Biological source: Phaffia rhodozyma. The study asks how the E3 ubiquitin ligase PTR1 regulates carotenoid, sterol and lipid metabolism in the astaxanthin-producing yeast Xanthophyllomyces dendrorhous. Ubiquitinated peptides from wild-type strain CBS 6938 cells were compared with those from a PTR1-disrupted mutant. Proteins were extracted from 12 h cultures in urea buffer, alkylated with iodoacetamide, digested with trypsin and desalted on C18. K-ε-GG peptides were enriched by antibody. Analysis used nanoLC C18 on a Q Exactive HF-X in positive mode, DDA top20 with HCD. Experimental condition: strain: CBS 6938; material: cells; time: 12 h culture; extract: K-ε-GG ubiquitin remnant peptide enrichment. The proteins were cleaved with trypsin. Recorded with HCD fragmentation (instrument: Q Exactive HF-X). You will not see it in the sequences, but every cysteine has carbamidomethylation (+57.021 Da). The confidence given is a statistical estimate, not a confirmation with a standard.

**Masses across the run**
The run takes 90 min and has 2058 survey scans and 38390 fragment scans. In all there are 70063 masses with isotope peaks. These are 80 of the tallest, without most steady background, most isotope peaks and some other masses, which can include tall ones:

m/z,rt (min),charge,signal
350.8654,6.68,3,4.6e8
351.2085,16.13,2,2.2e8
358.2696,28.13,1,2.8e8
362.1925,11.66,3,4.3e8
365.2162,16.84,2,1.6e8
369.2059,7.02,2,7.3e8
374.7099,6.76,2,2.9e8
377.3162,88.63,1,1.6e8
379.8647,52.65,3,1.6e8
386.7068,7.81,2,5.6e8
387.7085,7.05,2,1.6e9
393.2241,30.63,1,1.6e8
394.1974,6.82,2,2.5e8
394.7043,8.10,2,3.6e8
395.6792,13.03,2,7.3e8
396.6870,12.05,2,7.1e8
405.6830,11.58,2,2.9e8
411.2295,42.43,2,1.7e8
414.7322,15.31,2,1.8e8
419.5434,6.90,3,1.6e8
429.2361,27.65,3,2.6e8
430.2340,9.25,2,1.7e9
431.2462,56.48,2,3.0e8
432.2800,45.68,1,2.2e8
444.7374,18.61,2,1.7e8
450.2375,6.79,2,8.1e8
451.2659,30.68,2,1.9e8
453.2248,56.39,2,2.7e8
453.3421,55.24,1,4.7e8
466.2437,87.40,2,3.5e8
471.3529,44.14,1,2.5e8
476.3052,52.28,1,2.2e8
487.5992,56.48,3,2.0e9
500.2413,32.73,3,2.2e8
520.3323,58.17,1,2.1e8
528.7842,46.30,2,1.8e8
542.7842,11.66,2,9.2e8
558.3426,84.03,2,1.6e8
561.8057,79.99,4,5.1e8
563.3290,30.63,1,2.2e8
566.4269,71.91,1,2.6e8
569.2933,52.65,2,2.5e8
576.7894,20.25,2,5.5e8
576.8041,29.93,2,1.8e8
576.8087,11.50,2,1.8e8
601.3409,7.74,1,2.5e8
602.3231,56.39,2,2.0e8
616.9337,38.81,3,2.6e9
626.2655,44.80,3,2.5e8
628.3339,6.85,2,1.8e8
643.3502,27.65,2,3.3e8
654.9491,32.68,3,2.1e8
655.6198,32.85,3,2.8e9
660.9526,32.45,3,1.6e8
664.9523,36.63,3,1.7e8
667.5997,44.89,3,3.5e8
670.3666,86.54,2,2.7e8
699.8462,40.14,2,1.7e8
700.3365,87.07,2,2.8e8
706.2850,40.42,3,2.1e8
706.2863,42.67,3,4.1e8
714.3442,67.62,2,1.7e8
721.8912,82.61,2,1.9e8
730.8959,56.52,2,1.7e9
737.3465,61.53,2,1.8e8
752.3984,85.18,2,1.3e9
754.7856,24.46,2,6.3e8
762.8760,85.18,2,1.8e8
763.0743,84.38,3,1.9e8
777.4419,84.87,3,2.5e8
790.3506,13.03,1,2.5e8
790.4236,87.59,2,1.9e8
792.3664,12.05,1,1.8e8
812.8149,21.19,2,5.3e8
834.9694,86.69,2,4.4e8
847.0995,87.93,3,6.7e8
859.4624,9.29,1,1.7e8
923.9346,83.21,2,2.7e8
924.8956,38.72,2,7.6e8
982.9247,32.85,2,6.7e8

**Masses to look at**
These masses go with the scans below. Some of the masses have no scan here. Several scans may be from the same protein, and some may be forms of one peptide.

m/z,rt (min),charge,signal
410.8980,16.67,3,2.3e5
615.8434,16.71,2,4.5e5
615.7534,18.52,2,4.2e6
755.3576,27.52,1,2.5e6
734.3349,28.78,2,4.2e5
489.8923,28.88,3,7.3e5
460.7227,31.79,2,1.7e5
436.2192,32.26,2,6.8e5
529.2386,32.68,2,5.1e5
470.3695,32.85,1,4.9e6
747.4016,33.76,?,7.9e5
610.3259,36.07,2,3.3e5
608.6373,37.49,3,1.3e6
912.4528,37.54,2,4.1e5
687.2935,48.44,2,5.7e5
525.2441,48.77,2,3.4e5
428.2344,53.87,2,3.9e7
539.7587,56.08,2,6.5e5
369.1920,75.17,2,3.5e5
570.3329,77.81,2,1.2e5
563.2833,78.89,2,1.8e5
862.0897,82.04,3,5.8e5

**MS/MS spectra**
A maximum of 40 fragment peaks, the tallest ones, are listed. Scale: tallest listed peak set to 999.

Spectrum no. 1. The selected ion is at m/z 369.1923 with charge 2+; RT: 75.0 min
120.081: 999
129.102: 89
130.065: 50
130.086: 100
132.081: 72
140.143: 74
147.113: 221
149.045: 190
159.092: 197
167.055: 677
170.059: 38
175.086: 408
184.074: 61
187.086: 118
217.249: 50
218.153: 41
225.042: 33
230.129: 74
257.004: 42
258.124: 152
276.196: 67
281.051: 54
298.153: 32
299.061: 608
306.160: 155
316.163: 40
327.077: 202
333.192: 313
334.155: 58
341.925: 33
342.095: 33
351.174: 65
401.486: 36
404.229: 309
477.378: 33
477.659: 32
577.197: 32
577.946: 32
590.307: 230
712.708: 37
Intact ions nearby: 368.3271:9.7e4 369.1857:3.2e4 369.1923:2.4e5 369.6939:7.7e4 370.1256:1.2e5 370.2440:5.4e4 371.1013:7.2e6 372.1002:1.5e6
Peak annotations: nothing assigned
Peptide: unassigned

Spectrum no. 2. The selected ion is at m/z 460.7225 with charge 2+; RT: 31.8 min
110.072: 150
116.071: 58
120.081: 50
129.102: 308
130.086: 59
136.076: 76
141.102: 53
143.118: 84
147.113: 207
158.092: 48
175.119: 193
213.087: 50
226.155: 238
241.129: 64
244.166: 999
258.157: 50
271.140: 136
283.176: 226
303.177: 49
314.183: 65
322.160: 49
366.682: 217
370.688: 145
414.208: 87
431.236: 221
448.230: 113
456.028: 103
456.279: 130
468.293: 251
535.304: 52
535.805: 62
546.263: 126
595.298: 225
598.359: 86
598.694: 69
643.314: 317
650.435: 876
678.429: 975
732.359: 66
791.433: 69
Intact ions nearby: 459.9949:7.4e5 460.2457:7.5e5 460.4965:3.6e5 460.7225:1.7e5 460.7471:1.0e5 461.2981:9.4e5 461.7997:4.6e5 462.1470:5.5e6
Peak annotations: y4 (595.298), y5++ (366.682), y1 (175.119), imm H (110.072), y3 (448.230), y5 (732.359), imm F (120.081), y1-NH3 (158.092)
Peptide: STHFWSR
How sure: 0.90
Other contenders: none in contention
Protein: Uncharacterized protein (A0A0F7SJV4, Phaffia rhodozyma)

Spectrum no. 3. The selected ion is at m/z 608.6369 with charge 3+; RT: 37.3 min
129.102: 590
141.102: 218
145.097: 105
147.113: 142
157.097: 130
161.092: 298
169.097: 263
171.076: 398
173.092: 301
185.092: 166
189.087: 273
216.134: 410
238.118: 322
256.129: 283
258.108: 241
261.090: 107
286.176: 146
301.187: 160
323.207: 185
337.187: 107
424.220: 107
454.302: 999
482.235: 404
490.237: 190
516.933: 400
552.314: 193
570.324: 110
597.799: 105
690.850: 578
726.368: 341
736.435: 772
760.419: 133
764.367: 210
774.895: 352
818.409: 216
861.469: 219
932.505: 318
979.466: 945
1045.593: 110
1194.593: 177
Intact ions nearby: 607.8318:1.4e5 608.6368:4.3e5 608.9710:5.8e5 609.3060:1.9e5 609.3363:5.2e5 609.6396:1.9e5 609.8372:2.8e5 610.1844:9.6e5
Peak annotations: y9 (979.466), y1-H2O (129.102), y13++ (690.850), y15+++ (516.933), b2-H2O (171.076), y15++ (774.895), y14++ (726.368), int SPA-H2O (238.118), a2 (161.092), int SPA (256.129), b2 (189.087), b3-H2O (258.108), y16++ (818.409), y9++ (490.237), y11 (1194.593), y1 (147.113), int PASVSK (570.324), y11++ (597.799)
Peptide: TSSPASVSKPAFQNSGMK
How sure: 0.90
Other contenders: none in contention
Protein: Coatomer subunit delta (A0A0F7SJT5, Phaffia rhodozyma)
Likely interfering peptide: TAIATTAISSPGK (2+), giving b2 (173.092), b3 (286.176), y3 (301.187), y8 (760.419), y9 (861.469), y10 (932.505), y11 (1045.593)

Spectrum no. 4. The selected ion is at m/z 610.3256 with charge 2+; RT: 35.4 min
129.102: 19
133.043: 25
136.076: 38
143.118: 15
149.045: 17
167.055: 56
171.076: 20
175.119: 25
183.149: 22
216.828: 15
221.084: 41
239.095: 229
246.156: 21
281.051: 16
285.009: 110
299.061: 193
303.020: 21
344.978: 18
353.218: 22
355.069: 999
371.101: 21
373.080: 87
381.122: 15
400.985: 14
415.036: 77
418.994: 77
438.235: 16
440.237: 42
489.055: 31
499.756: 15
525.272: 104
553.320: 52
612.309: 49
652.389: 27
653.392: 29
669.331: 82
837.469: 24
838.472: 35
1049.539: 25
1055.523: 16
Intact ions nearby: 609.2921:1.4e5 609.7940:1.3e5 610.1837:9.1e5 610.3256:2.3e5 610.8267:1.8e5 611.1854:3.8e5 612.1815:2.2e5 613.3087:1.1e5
Peak annotations: nothing assigned
Peptide: unassigned

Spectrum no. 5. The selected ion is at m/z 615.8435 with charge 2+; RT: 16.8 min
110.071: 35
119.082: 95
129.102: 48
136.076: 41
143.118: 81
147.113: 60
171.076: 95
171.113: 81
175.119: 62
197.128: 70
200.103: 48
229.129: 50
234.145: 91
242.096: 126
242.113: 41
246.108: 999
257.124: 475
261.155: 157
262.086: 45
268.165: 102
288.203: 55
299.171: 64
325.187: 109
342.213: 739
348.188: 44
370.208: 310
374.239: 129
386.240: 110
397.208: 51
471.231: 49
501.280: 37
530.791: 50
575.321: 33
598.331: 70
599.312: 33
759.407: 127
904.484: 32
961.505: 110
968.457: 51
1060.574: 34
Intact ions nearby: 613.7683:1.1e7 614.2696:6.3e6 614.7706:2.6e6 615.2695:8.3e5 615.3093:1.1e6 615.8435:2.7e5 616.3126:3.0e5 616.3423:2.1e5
Peak annotations: y3 (261.155), y9 (961.505), a2 (143.118), b2 (171.113), y1 (147.113), y10++ (530.791), y1-H2O (129.102), y4 (348.188), y10 (1060.574), y8 (904.484)
Peptide: GIVGSQK[+114.0429]VSGGK
How sure: 0.90
Other contenders: none in contention
Protein: Golgi apparatus membrane protein TVP38 (A0A0F7SE83, Phaffia rhodozyma)

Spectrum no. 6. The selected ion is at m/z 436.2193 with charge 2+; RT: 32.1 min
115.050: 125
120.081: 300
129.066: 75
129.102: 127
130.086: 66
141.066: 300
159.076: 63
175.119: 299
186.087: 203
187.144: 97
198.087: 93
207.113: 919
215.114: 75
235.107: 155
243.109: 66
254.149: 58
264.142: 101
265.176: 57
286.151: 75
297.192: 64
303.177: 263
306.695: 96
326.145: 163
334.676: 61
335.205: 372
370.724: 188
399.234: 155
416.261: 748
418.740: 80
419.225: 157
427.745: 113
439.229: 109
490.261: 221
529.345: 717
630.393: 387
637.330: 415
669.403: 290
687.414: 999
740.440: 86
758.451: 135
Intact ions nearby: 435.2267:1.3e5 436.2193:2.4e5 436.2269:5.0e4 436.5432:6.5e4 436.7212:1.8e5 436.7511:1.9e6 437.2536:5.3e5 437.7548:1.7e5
Peak annotations: a2 (207.113), y6 (637.330), imm F (120.081), y5 (490.261), y4 (419.225), b2 (235.107), y1-H2O (129.102), y1-NH3 (130.086)
Peptide: SFFAGSQK
How sure: 0.90
Other contenders: none in contention
Protein: Glucosidase II subunit alpha (A0A0F7SV14, Phaffia rhodozyma)

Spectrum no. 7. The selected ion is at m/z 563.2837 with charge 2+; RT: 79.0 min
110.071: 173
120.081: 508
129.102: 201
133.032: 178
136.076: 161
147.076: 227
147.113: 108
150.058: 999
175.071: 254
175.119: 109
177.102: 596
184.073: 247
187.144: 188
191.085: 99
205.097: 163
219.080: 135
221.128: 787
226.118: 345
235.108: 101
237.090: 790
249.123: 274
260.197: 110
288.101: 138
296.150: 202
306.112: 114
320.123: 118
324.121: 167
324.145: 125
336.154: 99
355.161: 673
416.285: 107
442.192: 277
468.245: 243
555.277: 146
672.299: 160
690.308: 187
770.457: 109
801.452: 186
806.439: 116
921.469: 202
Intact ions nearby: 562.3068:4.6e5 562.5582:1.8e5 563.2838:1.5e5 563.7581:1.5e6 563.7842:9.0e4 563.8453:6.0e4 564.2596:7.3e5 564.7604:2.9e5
Peak annotations: a2 (177.102), imm F (120.081), y8 (921.469), y1-H2O (129.102), b2 (205.097), b3 (320.123), y7 (806.439), y2 (260.197), y1 (147.113), y4 (416.285)
Peptide: GFDFQDGVLK
How sure: 0.99
Other contenders: none in contention
Protein: Glucosidase II subunit alpha (A0A0F7SV14, Phaffia rhodozyma)

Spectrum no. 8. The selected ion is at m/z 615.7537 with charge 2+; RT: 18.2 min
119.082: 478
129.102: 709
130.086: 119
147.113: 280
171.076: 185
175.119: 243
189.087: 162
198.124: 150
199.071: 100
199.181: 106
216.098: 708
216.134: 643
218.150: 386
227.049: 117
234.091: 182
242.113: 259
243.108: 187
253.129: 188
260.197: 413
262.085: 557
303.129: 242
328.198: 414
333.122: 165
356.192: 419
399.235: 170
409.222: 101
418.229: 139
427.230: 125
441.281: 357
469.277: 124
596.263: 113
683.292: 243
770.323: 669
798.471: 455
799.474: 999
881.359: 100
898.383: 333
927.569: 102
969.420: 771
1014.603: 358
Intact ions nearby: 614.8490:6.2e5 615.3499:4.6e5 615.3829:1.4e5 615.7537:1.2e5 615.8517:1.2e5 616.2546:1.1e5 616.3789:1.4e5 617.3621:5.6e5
Peak annotations: y8 (969.420), y6 (770.323), b2 (262.085), y7 (898.383), y5 (683.292), y1 (175.119), int QSS (303.129), a2 (234.091), b3 (333.122), y4 (596.263), y7-NH3 (881.359)
Peptide: TCAQSSFCNR
How sure: 0.99
Other contenders: none in contention
Protein: Glucosidase II subunit alpha (A0A0F7SV14, Phaffia rhodozyma)

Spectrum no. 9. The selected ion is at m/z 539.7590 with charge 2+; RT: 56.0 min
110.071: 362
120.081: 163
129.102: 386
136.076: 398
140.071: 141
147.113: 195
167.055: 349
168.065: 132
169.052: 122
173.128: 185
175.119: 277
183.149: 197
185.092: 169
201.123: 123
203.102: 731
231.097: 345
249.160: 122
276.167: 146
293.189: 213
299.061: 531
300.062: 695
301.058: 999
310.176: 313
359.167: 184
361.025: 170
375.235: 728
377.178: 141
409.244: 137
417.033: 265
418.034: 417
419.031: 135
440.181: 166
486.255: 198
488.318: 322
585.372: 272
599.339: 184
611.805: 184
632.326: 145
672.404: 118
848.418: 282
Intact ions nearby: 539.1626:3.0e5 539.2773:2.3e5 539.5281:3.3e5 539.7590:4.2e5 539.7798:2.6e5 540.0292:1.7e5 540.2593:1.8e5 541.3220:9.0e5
Peak annotations: a2 (203.102), imm Y (136.076), y1-H2O (129.102), b2 (231.097), y2 (310.176), y6 (848.418), y1 (147.113), int EFY (440.181), imm F (120.081), y3 (409.244)
Peptide: TEEFYVYK
How sure: 0.99
Other contenders: none in contention
Protein: Glucosidase II subunit alpha (A0A0F7SV14, Phaffia rhodozyma)

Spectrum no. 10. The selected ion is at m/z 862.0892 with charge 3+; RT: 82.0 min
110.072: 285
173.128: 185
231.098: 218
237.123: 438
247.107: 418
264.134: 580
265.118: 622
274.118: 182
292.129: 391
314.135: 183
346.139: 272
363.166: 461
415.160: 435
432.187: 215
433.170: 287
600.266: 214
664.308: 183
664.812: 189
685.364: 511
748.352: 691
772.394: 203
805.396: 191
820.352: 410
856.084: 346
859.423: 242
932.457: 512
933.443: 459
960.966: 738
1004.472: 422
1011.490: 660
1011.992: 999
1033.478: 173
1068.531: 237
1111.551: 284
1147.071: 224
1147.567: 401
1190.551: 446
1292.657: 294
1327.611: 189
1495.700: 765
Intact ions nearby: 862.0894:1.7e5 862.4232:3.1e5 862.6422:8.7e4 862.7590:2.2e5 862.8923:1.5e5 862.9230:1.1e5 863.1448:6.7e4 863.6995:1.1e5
Peak annotations: y18++ iso1 (1011.992), y12 (1495.700), y17++ (960.966), y12++ (748.352), y18++ (1011.490), a2 (264.134), y16++ (932.457), b3 (363.166), y7 (933.443), y9 (1190.551), y8 (1004.472), y6 (820.352), y21++ iso1 (1147.567), b2 (292.129), precursor-H2O+++ (856.084), b4-NH3 (433.170), imm H (110.072), y20++ (1111.551), b3-NH3 (346.139), y21++ (1147.071), b4-H2O (432.187), y4 (600.266), y10++ iso1 (664.812), y10 (1327.611), y10++ (664.308), b2-H2O (274.118)
Peptide: QYASLTGPSALPAHWALGYHQCR
How sure: 0.99
Other contenders: none in contention
Protein: Glucosidase II subunit alpha (A0A0F7SV14, Phaffia rhodozyma)

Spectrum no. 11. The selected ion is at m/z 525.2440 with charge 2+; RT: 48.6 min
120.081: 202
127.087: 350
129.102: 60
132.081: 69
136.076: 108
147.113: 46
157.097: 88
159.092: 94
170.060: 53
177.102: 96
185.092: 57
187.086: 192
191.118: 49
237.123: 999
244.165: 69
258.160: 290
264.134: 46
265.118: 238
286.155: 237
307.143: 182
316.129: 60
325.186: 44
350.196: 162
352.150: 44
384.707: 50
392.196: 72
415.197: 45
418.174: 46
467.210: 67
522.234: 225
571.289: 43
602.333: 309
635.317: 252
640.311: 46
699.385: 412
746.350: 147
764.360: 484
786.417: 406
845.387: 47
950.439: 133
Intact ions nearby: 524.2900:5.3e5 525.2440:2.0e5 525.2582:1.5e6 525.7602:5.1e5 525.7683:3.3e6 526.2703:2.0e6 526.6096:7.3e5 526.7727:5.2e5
Peak annotations: imm F (120.081), b2-H2O (187.086), a2 (177.102), y2 (244.165), y1-H2O (129.102), y7 (845.387), y1 (147.113)
Peptide: GFDEDLEPK
How sure: 0.90
Other contenders: none in contention
Protein: Copper acquisition factor BIM1-like domain-containing protein (A0A0F7SPA2, Phaffia rhodozyma)
Likely interfering peptide: VWELSQCK (2+), giving b2 (286.155), y2 (307.143), b3 (415.197), y4 (522.234), y5 (635.317), y6 (764.360), y7 (950.439)

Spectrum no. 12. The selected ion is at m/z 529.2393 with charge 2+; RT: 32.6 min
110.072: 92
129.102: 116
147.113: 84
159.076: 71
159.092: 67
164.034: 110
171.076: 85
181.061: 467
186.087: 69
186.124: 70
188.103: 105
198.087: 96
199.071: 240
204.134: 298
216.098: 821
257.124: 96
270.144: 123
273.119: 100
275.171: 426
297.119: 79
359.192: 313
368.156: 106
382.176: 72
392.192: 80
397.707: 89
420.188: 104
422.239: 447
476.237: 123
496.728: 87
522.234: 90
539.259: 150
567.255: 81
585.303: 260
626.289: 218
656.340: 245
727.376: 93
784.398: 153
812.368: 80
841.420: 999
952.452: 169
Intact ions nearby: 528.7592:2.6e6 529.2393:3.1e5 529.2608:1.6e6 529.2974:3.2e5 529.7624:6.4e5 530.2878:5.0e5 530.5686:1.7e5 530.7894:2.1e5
Peak annotations: y5 (626.289), y4 (539.259), y4-NH3 (522.234), y6 (812.368), b2 (159.076), imm W (159.092)
Peptide: TGSWSYNSR
How sure: 0.85
Other contenders: none in contention
Protein: Coatomer subunit delta (A0A0F7SJT5, Phaffia rhodozyma)

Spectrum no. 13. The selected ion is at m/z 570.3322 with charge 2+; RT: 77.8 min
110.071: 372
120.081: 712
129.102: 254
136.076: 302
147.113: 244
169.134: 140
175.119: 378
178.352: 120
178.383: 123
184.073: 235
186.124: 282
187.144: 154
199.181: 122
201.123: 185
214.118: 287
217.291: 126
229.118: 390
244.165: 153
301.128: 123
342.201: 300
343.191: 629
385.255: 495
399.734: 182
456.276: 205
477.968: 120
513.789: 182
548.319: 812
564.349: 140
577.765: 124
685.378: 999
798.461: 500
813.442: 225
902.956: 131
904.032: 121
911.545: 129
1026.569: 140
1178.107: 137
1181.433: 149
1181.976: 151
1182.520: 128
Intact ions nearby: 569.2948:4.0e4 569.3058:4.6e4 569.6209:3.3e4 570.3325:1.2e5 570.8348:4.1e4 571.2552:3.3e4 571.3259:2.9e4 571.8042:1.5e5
Peak annotations: y5 (685.378), y4 (548.319), y5++ (343.191), y6 (798.461), y3 (385.255), b2 (229.118), y1 (175.119), imm H (110.071), imm Y (136.076), b3 (342.201), y7++ (456.276), a2 (201.123), y6++ (399.734), y8++ (513.789), y8 (1026.569), y7 (911.545), int HY (301.128)
Peptide: LDILHYPLR
How sure: 0.99
Other contenders: none in contention
Protein: Glucosidase II subunit alpha (A0A0F7SV14, Phaffia rhodozyma)

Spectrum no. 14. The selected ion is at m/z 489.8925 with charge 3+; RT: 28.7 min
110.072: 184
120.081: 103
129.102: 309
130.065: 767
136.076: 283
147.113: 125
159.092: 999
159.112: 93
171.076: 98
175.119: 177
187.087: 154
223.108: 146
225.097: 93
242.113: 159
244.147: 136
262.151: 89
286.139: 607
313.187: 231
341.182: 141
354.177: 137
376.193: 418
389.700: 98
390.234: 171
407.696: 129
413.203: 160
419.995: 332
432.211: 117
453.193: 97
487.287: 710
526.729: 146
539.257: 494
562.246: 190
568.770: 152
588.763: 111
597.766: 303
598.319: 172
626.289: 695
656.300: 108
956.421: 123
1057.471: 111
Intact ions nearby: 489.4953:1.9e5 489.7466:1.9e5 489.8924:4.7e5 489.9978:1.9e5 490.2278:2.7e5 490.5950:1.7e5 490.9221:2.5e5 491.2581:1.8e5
Peak annotations: imm W (159.092), y5 (626.289), y4 (539.257), y3 (376.193), y10++ (597.766), imm Y (136.076), imm H (110.072), y1 (175.119), y8 (956.421), y9 (1057.471), y10-H2O++ (588.763), b7 (656.300), int SH (225.097), a2 (159.112), y2 (262.151)
Peptide: VSSHTGSWSYNSR
How sure: 0.99
Other contenders: none in contention
Protein: Coatomer subunit delta (A0A0F7SJT5, Phaffia rhodozyma)

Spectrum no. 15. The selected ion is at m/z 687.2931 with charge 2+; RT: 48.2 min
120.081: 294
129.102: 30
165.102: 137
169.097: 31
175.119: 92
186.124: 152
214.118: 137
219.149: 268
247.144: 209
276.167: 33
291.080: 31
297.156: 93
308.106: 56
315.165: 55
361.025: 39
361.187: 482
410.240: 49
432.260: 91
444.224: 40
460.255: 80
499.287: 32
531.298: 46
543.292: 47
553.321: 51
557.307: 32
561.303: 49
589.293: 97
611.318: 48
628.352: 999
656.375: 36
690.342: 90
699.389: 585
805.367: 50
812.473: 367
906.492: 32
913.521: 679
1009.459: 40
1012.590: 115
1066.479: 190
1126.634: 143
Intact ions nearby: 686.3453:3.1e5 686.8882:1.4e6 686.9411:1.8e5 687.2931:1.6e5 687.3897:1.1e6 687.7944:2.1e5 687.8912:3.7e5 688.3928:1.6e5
Peak annotations: imm F (120.081), y10 (1066.479), y5 (589.293), y1 (175.119), y6 (690.342), b2 (308.106), y7 (805.367), y9 (1009.459), y2 (276.167)
Peptide: FCGGFDTPSETR
How sure: 0.99
Other contenders: none in contention
Protein: Copper acquisition factor BIM1-like domain-containing protein (A0A0F7SPA2, Phaffia rhodozyma)

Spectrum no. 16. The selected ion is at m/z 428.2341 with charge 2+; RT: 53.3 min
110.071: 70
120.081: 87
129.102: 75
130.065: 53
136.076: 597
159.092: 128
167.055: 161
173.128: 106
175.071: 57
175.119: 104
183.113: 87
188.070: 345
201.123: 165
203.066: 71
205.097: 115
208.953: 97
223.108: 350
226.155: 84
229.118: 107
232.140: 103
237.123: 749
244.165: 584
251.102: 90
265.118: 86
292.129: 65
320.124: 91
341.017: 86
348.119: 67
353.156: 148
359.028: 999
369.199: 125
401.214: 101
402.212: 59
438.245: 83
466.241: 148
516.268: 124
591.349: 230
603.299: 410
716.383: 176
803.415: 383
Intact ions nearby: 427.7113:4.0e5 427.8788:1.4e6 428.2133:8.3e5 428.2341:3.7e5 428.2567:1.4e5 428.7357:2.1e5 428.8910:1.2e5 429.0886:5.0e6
Peak annotations: a2 (237.123), imm Y (136.076), y2 (244.165), y5 (591.349), y6-NH3++ (369.199), imm F (120.081), b2 (265.118), y2-H2O (226.155), y1-H2O (129.102)
Peptide: TYFTVPK
How sure: 0.75
Other contenders: none in contention
Protein: Copper acquisition factor BIM1-like domain-containing protein (A0A0F7SPA2, Phaffia rhodozyma), if the peptide is right

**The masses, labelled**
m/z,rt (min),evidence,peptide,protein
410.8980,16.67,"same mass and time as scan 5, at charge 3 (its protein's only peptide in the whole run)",GIVGSQK[+114.0429]VSGGK,Golgi apparatus membrane protein TVP38 (A0A0F7SE83) (rests on one peptide)
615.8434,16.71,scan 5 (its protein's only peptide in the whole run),GIVGSQK[+114.0429]VSGGK,Golgi apparatus membrane protein TVP38 (A0A0F7SE83) (rests on one peptide)
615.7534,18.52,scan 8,TCAQSSFCNR,Glucosidase II subunit alpha (A0A0F7SV14)
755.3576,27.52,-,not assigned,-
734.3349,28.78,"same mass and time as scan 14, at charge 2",VSSHTGSWSYNSR,Coatomer subunit delta (A0A0F7SJT5)
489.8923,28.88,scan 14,VSSHTGSWSYNSR,Coatomer subunit delta (A0A0F7SJT5)
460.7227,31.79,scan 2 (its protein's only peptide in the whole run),STHFWSR,Uncharacterized protein (A0A0F7SJV4) (rests on one peptide)
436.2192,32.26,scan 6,SFFAGSQK,Glucosidase II subunit alpha (A0A0F7SV14)
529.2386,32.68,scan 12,TGSWSYNSR,Coatomer subunit delta (A0A0F7SJT5)
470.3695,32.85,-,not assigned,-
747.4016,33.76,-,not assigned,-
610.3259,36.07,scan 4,not assigned,-
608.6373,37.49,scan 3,TSSPASVSKPAFQNSGMK,Coatomer subunit delta (A0A0F7SJT5)
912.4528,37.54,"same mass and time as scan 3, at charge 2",TSSPASVSKPAFQNSGMK,Coatomer subunit delta (A0A0F7SJT5)
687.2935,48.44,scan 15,FCGGFDTPSETR,Copper acquisition factor BIM1-like domain-containing protein (A0A0F7SPA2)
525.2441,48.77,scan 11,GFDEDLEPK,Copper acquisition factor BIM1-like domain-containing protein (A0A0F7SPA2)
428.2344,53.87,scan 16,TYFTVPK (uncertain),"Copper acquisition factor BIM1-like domain-containing protein (A0A0F7SPA2), if the peptide is right"
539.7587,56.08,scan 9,TEEFYVYK,Glucosidase II subunit alpha (A0A0F7SV14)
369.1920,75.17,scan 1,not assigned,-
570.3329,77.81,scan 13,LDILHYPLR,Glucosidase II subunit alpha (A0A0F7SV14)
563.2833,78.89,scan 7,GFDFQDGVLK,Glucosidase II subunit alpha (A0A0F7SV14)
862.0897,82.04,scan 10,QYASLTGPSALPAHWALGYHQCR,Glucosidase II subunit alpha (A0A0F7SV14)

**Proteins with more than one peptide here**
- Scans 3, 12 and 14: 3 peptides of Coatomer subunit delta (A0A0F7SJT5, Phaffia rhodozyma). These scans cover residues 218-235 and 443-455 of its 535 residues.
- Scans 6, 7, 8, 9, 10 and 13: 6 peptides of Glucosidase II subunit alpha (A0A0F7SV14, Phaffia rhodozyma). These scans cover residues 30-39, 157-165, 381-403, 479-486, 610-617 and 873-882 of its 985 residues.
- Scans 11 and 15: 2 peptides of Copper acquisition factor BIM1-like domain-containing protein (A0A0F7SPA2, Phaffia rhodozyma). These scans cover residues 21-41 of its 225 residues. Scan 16 may belong here too.